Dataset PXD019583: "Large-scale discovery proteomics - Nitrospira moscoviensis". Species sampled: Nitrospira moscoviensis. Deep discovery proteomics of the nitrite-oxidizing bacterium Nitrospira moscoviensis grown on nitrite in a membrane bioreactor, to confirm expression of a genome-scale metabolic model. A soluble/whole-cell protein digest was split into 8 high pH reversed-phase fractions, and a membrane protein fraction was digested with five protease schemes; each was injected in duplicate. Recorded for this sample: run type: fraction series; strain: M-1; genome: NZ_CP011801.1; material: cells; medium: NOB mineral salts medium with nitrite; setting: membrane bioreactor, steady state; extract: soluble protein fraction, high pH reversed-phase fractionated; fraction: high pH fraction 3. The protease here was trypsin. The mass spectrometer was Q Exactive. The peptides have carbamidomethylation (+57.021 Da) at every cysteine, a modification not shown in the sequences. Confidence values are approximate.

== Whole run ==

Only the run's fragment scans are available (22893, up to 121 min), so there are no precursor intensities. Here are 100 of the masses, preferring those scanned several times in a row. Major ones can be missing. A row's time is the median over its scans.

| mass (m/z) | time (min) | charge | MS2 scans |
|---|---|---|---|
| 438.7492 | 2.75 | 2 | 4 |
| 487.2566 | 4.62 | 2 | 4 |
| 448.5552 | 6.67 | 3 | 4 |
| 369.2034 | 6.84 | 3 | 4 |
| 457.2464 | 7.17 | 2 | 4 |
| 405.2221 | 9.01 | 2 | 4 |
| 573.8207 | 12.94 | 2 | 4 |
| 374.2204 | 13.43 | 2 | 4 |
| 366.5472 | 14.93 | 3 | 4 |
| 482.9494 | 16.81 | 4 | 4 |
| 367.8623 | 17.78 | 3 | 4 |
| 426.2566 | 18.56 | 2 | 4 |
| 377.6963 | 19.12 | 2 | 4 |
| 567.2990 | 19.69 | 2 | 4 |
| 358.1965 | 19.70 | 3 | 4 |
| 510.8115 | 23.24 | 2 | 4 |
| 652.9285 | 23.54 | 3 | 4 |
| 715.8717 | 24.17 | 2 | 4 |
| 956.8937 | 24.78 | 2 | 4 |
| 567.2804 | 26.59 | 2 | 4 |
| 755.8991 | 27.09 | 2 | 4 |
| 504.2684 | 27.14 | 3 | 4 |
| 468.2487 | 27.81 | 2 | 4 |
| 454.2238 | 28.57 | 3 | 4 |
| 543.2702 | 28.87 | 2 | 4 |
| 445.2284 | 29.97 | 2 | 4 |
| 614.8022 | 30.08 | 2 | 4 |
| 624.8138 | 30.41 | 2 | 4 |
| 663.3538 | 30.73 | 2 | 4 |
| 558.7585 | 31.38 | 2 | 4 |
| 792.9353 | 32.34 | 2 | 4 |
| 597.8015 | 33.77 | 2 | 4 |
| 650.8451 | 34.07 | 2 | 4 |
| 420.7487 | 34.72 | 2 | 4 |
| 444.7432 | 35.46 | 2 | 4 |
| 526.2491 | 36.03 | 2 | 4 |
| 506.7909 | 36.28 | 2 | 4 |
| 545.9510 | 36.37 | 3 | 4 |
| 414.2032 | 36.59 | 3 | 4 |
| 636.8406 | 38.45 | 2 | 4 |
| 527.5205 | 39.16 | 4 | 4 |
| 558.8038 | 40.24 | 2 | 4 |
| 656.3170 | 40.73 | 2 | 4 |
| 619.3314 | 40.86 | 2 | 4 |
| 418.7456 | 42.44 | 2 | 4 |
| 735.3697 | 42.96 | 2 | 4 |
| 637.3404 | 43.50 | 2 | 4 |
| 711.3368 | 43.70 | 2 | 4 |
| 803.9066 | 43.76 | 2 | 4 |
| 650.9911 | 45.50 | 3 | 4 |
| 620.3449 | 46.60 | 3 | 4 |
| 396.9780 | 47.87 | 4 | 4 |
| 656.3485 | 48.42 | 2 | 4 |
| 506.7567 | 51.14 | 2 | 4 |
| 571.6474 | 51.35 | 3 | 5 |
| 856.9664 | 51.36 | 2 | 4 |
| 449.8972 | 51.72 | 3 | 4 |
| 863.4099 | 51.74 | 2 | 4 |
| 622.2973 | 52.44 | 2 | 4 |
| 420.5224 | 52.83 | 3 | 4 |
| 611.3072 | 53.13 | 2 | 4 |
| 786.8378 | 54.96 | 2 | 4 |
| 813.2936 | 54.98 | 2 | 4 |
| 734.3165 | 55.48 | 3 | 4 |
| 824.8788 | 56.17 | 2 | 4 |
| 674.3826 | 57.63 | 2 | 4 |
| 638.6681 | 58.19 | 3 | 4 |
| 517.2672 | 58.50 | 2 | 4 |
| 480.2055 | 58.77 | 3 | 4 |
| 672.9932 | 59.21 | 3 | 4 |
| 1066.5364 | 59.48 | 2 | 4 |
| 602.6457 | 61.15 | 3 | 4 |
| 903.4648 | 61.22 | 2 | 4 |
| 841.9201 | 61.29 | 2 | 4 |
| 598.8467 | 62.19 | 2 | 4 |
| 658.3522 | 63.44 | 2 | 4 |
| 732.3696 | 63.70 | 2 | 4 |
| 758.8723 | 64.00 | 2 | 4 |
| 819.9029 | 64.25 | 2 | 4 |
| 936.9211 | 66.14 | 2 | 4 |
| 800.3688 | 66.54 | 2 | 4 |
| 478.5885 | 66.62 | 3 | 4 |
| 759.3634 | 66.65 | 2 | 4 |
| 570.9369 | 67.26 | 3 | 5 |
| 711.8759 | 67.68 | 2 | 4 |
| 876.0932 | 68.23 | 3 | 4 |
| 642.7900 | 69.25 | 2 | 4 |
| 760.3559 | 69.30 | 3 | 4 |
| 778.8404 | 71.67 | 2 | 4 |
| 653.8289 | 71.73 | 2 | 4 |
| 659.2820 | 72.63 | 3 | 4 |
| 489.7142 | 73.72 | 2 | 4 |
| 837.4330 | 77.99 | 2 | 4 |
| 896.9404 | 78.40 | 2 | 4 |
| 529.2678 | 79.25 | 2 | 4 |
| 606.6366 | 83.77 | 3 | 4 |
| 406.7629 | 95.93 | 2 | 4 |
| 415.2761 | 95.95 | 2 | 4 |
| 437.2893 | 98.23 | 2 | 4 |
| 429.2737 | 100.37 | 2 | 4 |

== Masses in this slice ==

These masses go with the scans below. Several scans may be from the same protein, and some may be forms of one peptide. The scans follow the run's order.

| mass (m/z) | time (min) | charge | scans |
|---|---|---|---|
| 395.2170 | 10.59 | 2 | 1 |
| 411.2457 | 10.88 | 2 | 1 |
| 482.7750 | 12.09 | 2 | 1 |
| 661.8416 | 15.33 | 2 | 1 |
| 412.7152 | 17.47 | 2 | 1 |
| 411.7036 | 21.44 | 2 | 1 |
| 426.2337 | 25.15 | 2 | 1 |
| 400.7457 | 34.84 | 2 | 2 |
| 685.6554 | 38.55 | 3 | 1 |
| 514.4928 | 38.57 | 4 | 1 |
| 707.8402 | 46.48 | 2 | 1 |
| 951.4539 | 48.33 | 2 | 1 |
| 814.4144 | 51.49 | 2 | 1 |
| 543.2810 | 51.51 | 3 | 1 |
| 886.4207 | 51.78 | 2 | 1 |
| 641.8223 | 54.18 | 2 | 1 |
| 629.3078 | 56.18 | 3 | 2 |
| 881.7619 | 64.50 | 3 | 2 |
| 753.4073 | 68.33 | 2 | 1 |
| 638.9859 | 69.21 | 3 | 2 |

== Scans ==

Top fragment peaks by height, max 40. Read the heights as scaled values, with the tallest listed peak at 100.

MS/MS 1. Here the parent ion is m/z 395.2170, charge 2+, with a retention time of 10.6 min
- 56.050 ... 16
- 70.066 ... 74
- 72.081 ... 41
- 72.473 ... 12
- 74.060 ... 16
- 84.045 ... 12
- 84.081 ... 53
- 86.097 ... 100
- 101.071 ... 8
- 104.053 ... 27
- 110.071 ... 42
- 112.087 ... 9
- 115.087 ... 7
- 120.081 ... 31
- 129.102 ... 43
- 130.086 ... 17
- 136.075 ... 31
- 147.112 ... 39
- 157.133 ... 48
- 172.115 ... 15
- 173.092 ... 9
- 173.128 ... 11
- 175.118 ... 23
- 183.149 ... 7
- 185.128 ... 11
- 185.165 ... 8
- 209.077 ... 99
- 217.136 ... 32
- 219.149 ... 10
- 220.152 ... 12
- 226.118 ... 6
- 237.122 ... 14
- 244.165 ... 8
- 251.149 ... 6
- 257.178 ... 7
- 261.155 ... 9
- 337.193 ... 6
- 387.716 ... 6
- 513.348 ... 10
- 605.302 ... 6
Ion assignments: 84.081 is imm. K-NH3 | 86.097 is imm. L/I | 104.053 is imm. M | 129.102 is y1-H2O | 130.086 is y1-NH3 | 147.112 is y1 | 157.133 is a2 | 185.128 is b2 | 261.155 is y2 | 605.302 is y6
Likeliest peptide: AIAAMANK
Confidence: 90%
Source protein: Probable inorganic carbon transporter subunit DabA (dabA, A0A0K2GFM1)

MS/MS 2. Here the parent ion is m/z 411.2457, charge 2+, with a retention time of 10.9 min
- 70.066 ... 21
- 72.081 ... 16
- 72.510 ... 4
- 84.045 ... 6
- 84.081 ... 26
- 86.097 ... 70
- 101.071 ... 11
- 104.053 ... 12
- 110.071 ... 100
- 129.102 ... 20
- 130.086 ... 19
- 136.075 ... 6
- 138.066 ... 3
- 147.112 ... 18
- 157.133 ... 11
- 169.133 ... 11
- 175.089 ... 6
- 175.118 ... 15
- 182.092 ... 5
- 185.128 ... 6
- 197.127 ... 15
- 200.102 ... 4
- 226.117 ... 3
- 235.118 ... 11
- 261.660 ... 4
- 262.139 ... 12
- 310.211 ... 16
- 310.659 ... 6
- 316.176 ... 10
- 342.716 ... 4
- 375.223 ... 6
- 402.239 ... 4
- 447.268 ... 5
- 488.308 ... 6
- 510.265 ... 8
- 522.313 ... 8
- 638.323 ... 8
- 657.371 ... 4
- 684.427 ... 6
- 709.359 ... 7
Ion assignments: 70.066 is imm. P | 72.081 is imm. V | 84.081 is imm. K-NH3 | 86.097 is imm. L/I | 110.071 is imm. H | 129.102 is y1-H2O | 130.086 is y1-NH3 | 147.112 is y1 | 169.133 is int. PV-CO | 197.127 is int. PV | 235.118 is b2 | 262.139 is y2 | 310.211 is int. PVL | 316.176 is b3-H2O | 342.716 is y6++ | 375.223 is y3 | 402.239 is parent-H2O++ | 447.268 is b4 | 488.308 is y4 | 657.371 is b6-H2O | 684.427 is y6
Likeliest peptide: HPVLIDK
Confidence: 99%
Source protein: Carbamoyl phosphate synthase large chain (carB, A0A0K2GFT3)

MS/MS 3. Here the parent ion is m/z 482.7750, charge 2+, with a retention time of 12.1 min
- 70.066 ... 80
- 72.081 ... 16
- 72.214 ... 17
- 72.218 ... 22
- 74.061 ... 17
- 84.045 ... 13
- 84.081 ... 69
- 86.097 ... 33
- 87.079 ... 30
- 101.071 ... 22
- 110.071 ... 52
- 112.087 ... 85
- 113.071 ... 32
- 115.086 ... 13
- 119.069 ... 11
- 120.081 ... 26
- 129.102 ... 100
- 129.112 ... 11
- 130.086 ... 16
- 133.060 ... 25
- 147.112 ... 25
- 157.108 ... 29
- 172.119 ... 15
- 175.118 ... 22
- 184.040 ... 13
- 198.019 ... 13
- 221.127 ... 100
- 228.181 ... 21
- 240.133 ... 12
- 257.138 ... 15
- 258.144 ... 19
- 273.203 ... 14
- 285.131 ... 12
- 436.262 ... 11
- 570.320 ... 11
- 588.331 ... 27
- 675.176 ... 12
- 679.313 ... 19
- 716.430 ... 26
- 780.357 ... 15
Ion assignments: 74.061 is a1 | 84.045 is imm. E-H2O | 84.081 is imm. K-NH3 | 86.097 is imm. L/I | 101.071 is imm. Q | 120.081 is imm. F | 129.102 is y1-H2O | 130.086 is y1-NH3 | 147.112 is y1 | 221.127 is a2 | 258.144 is y2-NH3 | 570.320 is y5-H2O | 588.331 is y5 | 716.430 is y6
Likeliest peptide: TFKEALQK
Confidence: 90%
Source protein: Carbamoyl phosphate synthase large chain (carB, A0A0K2GFT3)

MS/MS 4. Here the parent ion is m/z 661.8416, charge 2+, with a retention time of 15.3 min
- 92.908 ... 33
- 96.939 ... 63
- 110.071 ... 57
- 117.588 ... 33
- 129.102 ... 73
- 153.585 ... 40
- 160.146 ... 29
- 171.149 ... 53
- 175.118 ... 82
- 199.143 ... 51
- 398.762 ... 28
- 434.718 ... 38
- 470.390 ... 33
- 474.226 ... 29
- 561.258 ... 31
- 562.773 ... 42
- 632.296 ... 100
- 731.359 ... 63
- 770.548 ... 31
Ion assignments: 110.071 is imm. H | 171.149 is a2 | 175.118 is y1 | 199.143 is b2 | 434.718 is y8++ | 474.226 is y4 | 561.258 is y5 | 562.773 is y11++ | 632.296 is y6 | 731.359 is y7
Likeliest peptide: VVANAHVASPSDR
Confidence: 99%
Source protein: Anthranilate synthase component 1 (trpE, A0A0K2GCN8)

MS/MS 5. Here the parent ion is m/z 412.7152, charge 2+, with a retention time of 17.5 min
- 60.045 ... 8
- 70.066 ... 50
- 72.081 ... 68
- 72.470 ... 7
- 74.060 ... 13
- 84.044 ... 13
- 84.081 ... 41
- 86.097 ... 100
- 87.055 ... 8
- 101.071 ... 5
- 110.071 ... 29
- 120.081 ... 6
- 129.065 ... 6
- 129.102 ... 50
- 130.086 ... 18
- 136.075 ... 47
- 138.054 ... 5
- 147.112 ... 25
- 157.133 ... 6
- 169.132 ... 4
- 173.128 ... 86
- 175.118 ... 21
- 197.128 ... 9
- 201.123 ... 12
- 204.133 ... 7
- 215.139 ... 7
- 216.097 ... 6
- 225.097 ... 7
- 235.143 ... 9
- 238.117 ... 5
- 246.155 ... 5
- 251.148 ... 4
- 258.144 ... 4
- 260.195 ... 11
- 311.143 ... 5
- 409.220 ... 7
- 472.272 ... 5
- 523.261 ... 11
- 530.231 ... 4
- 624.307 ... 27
Ion assignments: 60.045 is a1 | 74.060 is imm. T | 86.097 is imm. L/I | 87.055 is imm. N | 136.075 is imm. Y | 173.128 is a2 | 175.118 is y1 | 197.128 is int. LT-H2O | 201.123 is b2 | 215.139 is int. LT | 216.097 is int. TN | 246.155 is y2 | 409.220 is y3 | 523.261 is y4 | 624.307 is y5
Likeliest peptide: SLTNYAR
Confidence: 99%
Source protein: PIN domain-containing protein (NITMOv2_3055, A0A0K2GF36)

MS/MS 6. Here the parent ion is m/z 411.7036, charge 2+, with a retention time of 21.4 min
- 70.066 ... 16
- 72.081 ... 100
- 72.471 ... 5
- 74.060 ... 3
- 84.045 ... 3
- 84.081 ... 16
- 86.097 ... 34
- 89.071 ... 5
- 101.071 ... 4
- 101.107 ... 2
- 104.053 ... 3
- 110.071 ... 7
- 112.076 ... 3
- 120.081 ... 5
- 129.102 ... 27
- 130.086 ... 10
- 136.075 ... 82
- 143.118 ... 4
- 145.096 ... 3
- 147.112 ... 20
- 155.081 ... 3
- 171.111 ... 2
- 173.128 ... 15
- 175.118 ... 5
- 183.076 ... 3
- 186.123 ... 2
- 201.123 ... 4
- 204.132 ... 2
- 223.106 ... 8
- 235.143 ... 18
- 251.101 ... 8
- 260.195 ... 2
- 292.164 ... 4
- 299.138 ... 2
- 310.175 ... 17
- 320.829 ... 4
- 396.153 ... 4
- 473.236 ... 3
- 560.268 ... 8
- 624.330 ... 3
Ion assignments: no ion series assigned
Likeliest peptide: no confident match

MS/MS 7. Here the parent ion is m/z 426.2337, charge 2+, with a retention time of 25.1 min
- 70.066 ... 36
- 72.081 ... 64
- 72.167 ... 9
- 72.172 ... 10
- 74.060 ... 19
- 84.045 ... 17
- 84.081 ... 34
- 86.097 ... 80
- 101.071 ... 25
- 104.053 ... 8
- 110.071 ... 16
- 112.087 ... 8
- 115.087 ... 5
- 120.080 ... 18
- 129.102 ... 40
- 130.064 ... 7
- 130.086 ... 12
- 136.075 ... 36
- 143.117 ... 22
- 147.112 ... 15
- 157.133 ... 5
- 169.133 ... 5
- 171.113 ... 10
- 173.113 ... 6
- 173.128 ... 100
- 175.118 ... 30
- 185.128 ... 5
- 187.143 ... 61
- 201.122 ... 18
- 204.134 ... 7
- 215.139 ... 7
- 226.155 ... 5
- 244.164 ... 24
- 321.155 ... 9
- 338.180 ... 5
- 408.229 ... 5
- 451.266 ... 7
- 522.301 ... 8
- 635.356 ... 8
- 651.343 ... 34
Ion assignments: 72.081 is imm. V | 74.060 is a1 | 84.045 is imm. E-H2O | 86.097 is imm. L/I | 112.087 is imm. R-NH3 | 136.075 is imm. Y | 157.133 is int. AL-CO | 173.128 is a2 | 175.118 is y1 | 185.128 is int. AL | 201.122 is b2 | 321.155 is y2-NH3 | 338.180 is y2 | 451.266 is y3 | 522.301 is y4 | 651.343 is y5
Likeliest peptide: TVEALYR
Confidence: 50%
Lower-ranked matches: SLAEIYR (45%)
The fragments do not clearly separate these candidates.
Source protein: Plasmid stabilization system (NITMOv2_1420, A0A0K2GB83), if the peptide is right

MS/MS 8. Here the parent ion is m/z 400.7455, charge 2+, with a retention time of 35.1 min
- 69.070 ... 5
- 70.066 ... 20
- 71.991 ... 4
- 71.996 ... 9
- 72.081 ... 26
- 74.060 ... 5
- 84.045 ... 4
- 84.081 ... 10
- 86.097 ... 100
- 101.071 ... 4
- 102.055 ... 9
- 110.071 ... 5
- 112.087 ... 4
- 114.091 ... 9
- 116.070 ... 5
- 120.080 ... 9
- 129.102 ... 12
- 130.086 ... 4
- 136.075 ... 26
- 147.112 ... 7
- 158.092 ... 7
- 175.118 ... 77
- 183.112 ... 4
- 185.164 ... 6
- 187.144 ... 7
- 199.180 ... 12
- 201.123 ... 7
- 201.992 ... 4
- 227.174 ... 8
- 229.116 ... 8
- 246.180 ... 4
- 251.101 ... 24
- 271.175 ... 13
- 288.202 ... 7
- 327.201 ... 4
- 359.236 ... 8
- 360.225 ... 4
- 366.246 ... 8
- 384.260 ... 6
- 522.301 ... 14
Ion assignments: 72.081 is imm. V | 84.081 is imm. K-NH3 | 86.097 is imm. L/I | 129.102 is y1-H2O | 130.086 is y1-NH3 | 147.112 is y1 | 201.123 is a2 | 229.116 is b2 | 246.180 is y2 | 327.201 is int. LVN | 360.225 is y3
Likeliest peptide: IDLVNVK
Confidence: 95%
Source protein: EfeO-type cupredoxin-like domain-containing protein (NITMOv2_3898, A0A0K2GH47)

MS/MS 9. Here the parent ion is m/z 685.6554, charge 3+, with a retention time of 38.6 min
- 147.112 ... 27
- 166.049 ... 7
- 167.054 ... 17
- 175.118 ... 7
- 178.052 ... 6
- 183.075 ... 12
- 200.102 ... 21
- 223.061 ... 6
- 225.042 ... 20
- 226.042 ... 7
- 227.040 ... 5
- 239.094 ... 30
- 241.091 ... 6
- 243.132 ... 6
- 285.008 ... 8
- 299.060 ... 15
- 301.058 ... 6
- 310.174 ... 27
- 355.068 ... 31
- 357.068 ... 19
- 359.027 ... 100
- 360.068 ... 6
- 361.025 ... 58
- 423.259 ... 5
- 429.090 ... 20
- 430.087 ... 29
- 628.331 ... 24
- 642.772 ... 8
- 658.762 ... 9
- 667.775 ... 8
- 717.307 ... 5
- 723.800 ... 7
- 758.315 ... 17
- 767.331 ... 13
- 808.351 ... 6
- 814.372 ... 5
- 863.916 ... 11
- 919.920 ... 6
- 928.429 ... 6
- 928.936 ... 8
Ion assignments: 147.112 is y1 | 183.075 is b2-NH3 | 200.102 is b2 | 310.174 is y2 | 423.259 is y3 | 723.800 is b12++ | 758.315 is b13-H2O++ | 767.331 is b13++ | 808.351 is b14-NH3++ | 863.916 is y14++ | 919.920 is y15-NH3++ | 928.429 is y15++ | 928.936 is y15++ 13C
Likeliest peptide: AQEGHITRDDCYSVLYK
Confidence: 90%
Source protein: PIN domain-containing protein (NITMOv2_3173, A0A0K2GG26)

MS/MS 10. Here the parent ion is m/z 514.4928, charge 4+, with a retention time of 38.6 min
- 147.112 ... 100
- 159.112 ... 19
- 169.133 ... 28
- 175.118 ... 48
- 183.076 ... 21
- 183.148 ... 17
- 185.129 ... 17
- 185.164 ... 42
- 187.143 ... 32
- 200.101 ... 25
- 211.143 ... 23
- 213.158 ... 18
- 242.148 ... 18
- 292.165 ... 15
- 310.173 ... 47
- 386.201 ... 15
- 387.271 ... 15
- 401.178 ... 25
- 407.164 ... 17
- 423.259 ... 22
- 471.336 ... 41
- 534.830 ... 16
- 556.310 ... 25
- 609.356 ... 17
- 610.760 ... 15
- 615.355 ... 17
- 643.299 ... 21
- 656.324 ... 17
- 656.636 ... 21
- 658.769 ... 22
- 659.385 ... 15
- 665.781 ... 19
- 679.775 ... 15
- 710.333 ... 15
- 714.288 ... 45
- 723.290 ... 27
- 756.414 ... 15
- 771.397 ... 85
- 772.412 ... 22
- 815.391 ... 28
Same neutral mass as scan 9, in a different charge state and at about the same time. Recurring here: scan 9's b2, y1, y2 and y3.
Ion assignments: 147.112 is y1 | 183.076 is b2-NH3 | 200.101 is b2 | 292.165 is y2-H2O | 310.173 is y2 | 423.259 is y3 | 609.356 is y5 | 710.333 is y11++ | 772.412 is y6
Likeliest peptide: AQEGHITRDDCYSVLYK
Confidence: 90%
Source protein: PIN domain-containing protein (NITMOv2_3173, A0A0K2GG26)

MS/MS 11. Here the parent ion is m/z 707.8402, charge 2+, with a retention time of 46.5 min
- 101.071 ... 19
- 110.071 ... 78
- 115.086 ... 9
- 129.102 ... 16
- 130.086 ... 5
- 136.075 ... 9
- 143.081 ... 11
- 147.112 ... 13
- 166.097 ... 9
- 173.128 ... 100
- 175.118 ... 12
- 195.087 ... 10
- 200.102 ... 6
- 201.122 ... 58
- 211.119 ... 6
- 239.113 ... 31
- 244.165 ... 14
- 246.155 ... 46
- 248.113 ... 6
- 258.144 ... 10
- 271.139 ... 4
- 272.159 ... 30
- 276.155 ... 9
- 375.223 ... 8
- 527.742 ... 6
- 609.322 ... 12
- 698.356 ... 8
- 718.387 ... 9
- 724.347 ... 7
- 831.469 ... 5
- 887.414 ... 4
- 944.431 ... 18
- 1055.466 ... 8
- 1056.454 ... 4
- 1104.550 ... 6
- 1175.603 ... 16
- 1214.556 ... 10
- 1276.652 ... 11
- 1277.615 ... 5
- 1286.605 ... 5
Ion assignments: 101.071 is imm. Q | 115.086 is int. AA-CO | 129.102 is y1-H2O | 130.086 is y1-NH3 | 136.075 is imm. Y | 143.081 is int. AA | 147.112 is y1 | 173.128 is a2 | 200.102 is int. AQ | 201.122 is b2 | 244.165 is a3 | 258.144 is y2-H2O | 271.139 is int. AAQ | 272.159 is b3 | 276.155 is y2 | 375.223 is y3 | 527.742 is y9-H2O++ | 609.322 is y5 | 724.347 is y6 | 887.414 is y7 | 944.431 is y8 | 1055.466 is y9-NH3 | 1214.556 is y11
Likeliest peptide: TVAAQGYDSFVEK
Confidence: 99%
Source protein: J domain-containing protein (NITMOv2_1030, A0A0K2G918)
Probable second peptide in the scan: HTASGELPLFDAR, 2+, precursor 707.36. Ions: 175.118 is y1 | 239.113 is b2 | 246.155 is y2 | 718.387 is y6 | 831.469 is y7 | 1175.603 is y11 | 1276.652 is y12

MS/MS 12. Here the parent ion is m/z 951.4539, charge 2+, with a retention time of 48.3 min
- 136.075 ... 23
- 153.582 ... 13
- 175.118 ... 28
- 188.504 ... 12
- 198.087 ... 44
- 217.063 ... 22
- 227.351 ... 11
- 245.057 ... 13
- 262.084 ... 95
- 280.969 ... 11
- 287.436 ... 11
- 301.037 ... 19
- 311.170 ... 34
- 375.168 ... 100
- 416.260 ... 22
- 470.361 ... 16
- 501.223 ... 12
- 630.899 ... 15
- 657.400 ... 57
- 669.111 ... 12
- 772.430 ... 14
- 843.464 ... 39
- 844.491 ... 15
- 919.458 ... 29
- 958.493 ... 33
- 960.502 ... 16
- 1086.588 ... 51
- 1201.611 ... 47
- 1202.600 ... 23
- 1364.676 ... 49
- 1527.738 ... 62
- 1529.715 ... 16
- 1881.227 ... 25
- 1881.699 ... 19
Ion assignments: 136.075 is imm. Y | 175.118 is y1 | 198.087 is b2-CH4SO | 245.057 is b2-NH3 | 262.084 is b2 | 311.170 is b3-CH4SO | 375.168 is b3 | 416.260 is y3 | 657.400 is y5 | 772.430 is y6 | 843.464 is y7 | 919.458 is parent-CH4SO++ | 958.493 is y8 | 1086.588 is y9 | 1201.611 is y10 | 1364.676 is y11 | 1527.738 is y12
Likeliest peptide: M[Oxidation]NIYYDKDADIQQIR
Confidence: 99%
Source protein: Ketol-acid reductoisomerase (NADP(+)) (ilvC, A0A0K2G8M2)

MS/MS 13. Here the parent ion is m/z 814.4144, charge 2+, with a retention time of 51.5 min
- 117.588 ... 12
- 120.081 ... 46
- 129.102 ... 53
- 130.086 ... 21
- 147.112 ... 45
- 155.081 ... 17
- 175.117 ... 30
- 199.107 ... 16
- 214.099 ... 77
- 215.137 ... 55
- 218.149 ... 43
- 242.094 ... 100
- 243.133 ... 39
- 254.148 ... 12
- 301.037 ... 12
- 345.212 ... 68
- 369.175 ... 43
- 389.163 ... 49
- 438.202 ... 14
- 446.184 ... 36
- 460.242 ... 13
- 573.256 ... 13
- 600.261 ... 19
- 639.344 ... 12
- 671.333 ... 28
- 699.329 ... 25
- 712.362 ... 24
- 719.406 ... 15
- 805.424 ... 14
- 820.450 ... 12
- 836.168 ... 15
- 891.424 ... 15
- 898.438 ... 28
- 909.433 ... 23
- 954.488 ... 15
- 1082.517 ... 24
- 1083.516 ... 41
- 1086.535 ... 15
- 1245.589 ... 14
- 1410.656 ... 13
Ion assignments: 120.081 is imm. F | 129.102 is y1-H2O | 130.086 is y1-NH3 | 147.112 is y1 | 215.137 is a2 | 218.149 is y2 | 243.133 is b2 | 719.406 is y7 | 820.450 is y8 | 891.424 is b8-H2O | 909.433 is b8
Likeliest peptide: EILADHETPVSAFAK
Confidence: 90%
Source protein: Anthranilate synthase component 1 (trpE, A0A0K2GCN8)

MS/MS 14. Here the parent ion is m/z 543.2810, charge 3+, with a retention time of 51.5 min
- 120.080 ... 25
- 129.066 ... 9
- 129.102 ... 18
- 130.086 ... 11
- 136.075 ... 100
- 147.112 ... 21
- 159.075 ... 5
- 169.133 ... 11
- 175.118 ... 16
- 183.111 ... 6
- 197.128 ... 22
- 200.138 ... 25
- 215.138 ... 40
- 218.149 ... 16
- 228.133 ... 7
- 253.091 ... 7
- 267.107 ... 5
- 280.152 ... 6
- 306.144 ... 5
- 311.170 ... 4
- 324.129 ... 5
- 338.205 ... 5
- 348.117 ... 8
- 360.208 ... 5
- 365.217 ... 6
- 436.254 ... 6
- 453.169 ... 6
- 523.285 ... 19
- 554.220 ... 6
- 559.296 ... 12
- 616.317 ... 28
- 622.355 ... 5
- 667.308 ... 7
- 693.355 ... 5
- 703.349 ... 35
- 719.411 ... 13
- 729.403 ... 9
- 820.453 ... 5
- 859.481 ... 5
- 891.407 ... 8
The same neutral mass as scan 13, in a different charge state and at about the same time. Shared peaks include that scan's y1, y2, y7 and y8.
Ion assignments: 120.080 is imm. F | 129.102 is y1-H2O | 130.086 is y1-NH3 | 147.112 is y1 | 183.111 is y3++ | 200.138 is y2-H2O | 215.138 is a2 | 218.149 is y2 | 306.144 is int. SAF | 324.129 is int. ADH | 338.205 is b3-H2O | 360.208 is y7++ | 365.217 is y3 | 436.254 is y4 | 453.169 is int. ADHE | 523.285 is y5 | 622.355 is y6 | 693.355 is y13++ | 719.411 is y7 | 820.453 is y8
Likeliest peptide: EILADHETPVSAFAK
Confidence: 99%
Source protein: Anthranilate synthase component 1 (trpE, A0A0K2GCN8)

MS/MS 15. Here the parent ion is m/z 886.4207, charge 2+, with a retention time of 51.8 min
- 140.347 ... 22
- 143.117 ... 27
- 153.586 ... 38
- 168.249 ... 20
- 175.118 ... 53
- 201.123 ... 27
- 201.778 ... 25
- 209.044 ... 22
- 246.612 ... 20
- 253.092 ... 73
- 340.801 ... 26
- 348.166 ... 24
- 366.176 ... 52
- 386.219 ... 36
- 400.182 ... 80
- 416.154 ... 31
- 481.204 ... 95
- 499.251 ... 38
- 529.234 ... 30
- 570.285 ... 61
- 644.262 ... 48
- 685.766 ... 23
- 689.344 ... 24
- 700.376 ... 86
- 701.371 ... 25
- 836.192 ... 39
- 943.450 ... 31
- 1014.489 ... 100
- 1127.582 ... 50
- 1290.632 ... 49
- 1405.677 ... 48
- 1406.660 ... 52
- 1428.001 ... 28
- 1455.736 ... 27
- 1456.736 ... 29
Ion assignments: 175.118 is y1 | 201.123 is a2 | 253.092 is int. HD | 348.166 is b3-H2O | 366.176 is b3 | 416.154 is int. HDY | 481.204 is b4 | 529.234 is int. IHDY | 644.262 is b5 | 700.376 is y7 | 943.450 is y9 | 1014.489 is y10 | 1127.582 is y11 | 1290.632 is y12 | 1405.677 is y13 | 1406.660 is b13-H2O
Likeliest peptide: DIHDYIAQDNPAAATR with an M+1 precursor
Confidence: 90%
Source protein: Plasmid stabilization system (NITMOv2_1420, A0A0K2GB83)

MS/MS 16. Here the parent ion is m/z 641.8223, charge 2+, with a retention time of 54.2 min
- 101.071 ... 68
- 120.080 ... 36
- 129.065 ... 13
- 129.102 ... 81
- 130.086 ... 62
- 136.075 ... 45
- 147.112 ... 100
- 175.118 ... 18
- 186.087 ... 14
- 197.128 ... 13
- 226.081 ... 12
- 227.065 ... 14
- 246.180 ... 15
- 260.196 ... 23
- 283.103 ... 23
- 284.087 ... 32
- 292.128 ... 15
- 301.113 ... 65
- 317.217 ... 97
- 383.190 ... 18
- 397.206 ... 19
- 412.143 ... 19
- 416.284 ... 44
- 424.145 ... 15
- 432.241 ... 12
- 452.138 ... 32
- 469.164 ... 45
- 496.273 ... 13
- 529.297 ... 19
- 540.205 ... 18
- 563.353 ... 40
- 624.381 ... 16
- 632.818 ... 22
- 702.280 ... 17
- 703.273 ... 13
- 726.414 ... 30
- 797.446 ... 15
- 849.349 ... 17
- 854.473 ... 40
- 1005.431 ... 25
Ion assignments: 101.071 is a1 | 120.080 is imm. F | 129.065 is int. GA | 129.102 is y1-H2O | 130.086 is y1-NH3 | 136.075 is imm. Y | 147.112 is y1 | 186.087 is int. GQ | 226.081 is b2-H2O | 227.065 is b2-NH3 | 260.196 is y2 | 283.103 is b3-H2O | 284.087 is b3-NH3 | 292.128 is int. GAY | 301.113 is b3 | 317.217 is y3 | 412.143 is b4-NH3 | 416.284 is y4 | 469.164 is b5-NH3 | 540.205 is b6-NH3 | 563.353 is y5 | 632.818 is parent-H2O++ | 702.280 is b7-H2O | 726.414 is y6 | 797.446 is y7 | 849.349 is b8-H2O | 854.473 is y8 | 1005.431 is b10-H2O
Likeliest peptide: QN[Deamidated]GQGAYFVGLK
Confidence: 99%
Source protein: PilZ domain-containing protein (NITMOv2_3417, A0A0K2GG24)

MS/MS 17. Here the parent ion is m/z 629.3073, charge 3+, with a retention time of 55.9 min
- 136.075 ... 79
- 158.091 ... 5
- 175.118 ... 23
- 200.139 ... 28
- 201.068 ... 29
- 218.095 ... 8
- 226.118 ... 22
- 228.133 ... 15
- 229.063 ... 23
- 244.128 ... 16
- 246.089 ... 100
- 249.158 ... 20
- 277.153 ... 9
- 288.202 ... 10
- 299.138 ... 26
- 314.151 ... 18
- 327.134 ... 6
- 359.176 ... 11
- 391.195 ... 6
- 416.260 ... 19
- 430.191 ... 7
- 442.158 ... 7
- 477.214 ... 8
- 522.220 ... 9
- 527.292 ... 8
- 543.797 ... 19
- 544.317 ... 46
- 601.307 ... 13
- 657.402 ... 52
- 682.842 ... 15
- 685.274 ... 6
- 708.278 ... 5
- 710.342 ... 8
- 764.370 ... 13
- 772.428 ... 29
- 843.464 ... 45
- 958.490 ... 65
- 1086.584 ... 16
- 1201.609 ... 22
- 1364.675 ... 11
Relative to scan 12, this peptide measures about 15.99 Da lighter. Shared peaks include that scan's y3, y5, y6, y7, y8, y9, y10 and y11. Shifted by that mass: that scan's b2 to 246.089, b3 to 359.176.
Ion assignments: 136.075 is imm. Y | 158.091 is y1-NH3 | 175.118 is y1 | 200.139 is int. NI-CO | 218.095 is a2 | 228.133 is int. NI | 229.063 is b2-NH3 | 244.128 is int. DK | 246.089 is b2 | 249.158 is int. IY-CO | 277.153 is int. IY | 288.202 is y2 | 299.138 is int. YY-CO | 327.134 is int. YY | 359.176 is b3 | 391.195 is int. NIY | 416.260 is y3 | 430.191 is int. DKDA | 442.158 is int. YYD | 522.220 is int. YDKD | 527.292 is y4-NH3 | 543.797 is y9++ | 544.317 is y4 | 601.307 is y10++ | 657.402 is y5 | 682.842 is y11++ | 764.370 is y12++ | 772.428 is y6 | 843.464 is y7 | 958.490 is y8 | 1086.584 is y9 | 1201.609 is y10 | 1364.675 is y11
Likeliest peptide: MNIYYDKDADIQQIR
Confidence: 99%
Source protein: Ketol-acid reductoisomerase (NADP(+)) (ilvC, A0A0K2G8M2)

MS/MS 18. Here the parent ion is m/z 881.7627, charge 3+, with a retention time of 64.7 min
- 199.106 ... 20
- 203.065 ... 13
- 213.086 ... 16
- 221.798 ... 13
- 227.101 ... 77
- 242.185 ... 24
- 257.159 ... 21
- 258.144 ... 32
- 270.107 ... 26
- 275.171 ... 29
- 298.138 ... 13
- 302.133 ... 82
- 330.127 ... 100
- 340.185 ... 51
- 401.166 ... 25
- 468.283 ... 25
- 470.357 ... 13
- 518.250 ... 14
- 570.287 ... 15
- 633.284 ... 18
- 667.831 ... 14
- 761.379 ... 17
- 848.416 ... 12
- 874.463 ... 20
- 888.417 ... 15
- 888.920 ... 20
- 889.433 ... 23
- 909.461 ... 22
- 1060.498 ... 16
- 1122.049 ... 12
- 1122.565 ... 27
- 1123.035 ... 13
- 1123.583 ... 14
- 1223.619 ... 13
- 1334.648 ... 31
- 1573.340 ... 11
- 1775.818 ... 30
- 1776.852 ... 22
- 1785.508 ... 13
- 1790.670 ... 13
Ion assignments: no ion series assigned
Likeliest peptide: unassigned

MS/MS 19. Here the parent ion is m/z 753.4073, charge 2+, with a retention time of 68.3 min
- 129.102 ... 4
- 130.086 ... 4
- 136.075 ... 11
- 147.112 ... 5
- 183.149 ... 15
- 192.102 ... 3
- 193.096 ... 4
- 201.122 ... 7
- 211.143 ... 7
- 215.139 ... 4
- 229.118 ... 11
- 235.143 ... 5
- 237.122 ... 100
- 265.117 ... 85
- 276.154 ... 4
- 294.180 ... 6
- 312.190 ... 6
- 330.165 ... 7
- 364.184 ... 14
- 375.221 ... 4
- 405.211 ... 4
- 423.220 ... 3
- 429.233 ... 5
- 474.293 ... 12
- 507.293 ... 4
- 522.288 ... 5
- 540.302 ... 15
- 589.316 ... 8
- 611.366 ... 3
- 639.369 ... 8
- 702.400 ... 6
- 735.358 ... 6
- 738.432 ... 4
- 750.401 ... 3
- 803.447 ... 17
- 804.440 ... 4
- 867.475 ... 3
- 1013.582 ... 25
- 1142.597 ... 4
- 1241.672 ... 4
Ion assignments: 129.102 is y1-H2O | 130.086 is y1-NH3 | 136.075 is imm. Y | 147.112 is y1 | 183.149 is int. PI-CO | 201.122 is int. VE-CO | 211.143 is int. PI | 215.139 is int. IT | 229.118 is int. VE | 237.122 is a2 | 265.117 is b2 | 276.154 is y2 | 294.180 is int. PIT-H2O | 312.190 is int. PIT | 330.165 is int. TLD | 364.184 is b3 | 375.221 is y3 | 429.233 is int. TLDV | 474.293 is y4 | 507.293 is y9++ | 540.302 is int. PITLD | 589.316 is y5 | 639.369 is int. PITLDV | 702.400 is y6 | 803.447 is y7 | 1013.582 is y9
Likeliest peptide: TYVEPITLDVVEK
Confidence: 99%
Source protein: Carbamoyl phosphate synthase large chain (carB, A0A0K2GFT3)

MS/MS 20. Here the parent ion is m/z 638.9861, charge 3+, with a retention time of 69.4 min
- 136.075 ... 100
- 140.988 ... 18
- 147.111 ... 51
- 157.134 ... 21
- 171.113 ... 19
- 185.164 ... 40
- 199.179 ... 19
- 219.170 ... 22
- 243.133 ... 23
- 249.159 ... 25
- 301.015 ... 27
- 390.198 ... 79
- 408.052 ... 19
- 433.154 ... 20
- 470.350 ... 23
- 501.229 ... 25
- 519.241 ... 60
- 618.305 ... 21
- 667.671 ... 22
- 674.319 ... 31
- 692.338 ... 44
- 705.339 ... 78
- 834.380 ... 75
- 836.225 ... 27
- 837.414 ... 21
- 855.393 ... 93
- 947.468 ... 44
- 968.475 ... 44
Ion assignments: 136.075 is imm. Y | 147.111 is y1 | 243.133 is int. LE | 390.198 is y4 | 501.229 is y5-H2O | 519.241 is y5 | 618.305 is y6 | 674.319 is b7-H2O | 692.338 is b7 | 705.339 is y7 | 834.380 is y8 | 855.393 is b8 | 947.468 is y9 | 968.475 is b9
Likeliest peptide: IDHGPTAYLLESVEGGEK
Confidence: 99%
Source protein: Anthranilate synthase component 1 (trpE, A0A0K2GCN8)

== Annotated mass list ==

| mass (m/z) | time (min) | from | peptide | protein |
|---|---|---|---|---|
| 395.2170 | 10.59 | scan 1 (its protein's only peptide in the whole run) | AIAAMANK | dabA (rests on one peptide) |
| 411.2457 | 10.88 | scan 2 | HPVLIDK | carB |
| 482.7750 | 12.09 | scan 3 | TFKEALQK | carB |
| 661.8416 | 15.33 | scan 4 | VVANAHVASPSDR | trpE |
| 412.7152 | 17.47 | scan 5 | SLTNYAR | PIN domain-containing protein (A0A0K2GF36) |
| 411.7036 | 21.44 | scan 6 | no label | - |
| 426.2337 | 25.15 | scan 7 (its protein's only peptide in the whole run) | TVEALYR (uncertain) | Plasmid stabilization system (A0A0K2GB83), if the peptide is right (rests on one peptide) |
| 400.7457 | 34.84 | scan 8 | IDLVNVK | EfeO-type cupredoxin-like domain-containing protein (A0A0K2GH47) |
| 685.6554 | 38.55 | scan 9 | AQEGHITRDDCYSVLYK | PIN domain-containing protein (A0A0K2GG26) |
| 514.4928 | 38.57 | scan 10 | AQEGHITRDDCYSVLYK | PIN domain-containing protein (A0A0K2GG26) |
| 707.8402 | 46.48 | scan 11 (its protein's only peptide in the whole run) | TVAAQGYDSFVEK | J domain-containing protein (A0A0K2G918) (rests on one peptide) |
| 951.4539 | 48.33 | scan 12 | M[Oxidation]NIYYDKDADIQQIR | ilvC |
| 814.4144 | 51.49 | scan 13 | EILADHETPVSAFAK | trpE |
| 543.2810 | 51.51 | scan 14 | EILADHETPVSAFAK | trpE |
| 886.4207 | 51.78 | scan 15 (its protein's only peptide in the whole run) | DIHDYIAQDNPAAATR with an M+1 precursor | Plasmid stabilization system (A0A0K2GB83) (rests on one peptide) |
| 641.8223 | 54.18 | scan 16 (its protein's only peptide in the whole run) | QN[Deamidated]GQGAYFVGLK | PilZ domain-containing protein (A0A0K2GG24) (rests on one peptide) |
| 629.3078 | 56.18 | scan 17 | MNIYYDKDADIQQIR | ilvC |
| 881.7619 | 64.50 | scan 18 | no label | - |
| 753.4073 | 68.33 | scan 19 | TYVEPITLDVVEK | carB |
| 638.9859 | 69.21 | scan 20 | IDHGPTAYLLESVEGGEK | trpE |

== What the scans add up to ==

- Scans 2, 3 and 19: 3 peptides of Carbamoyl phosphate synthase large chain (carB, A0A0K2GFT3). These scans cover residues 64-76, 389-396 and 758-764 of its 1084 residues.
- Scans 4, 13, 14 and 20: 3 peptides of Anthranilate synthase component 1 (trpE, A0A0K2GCN8). These scans cover residues 28-60 and 173-185 of its 498 residues.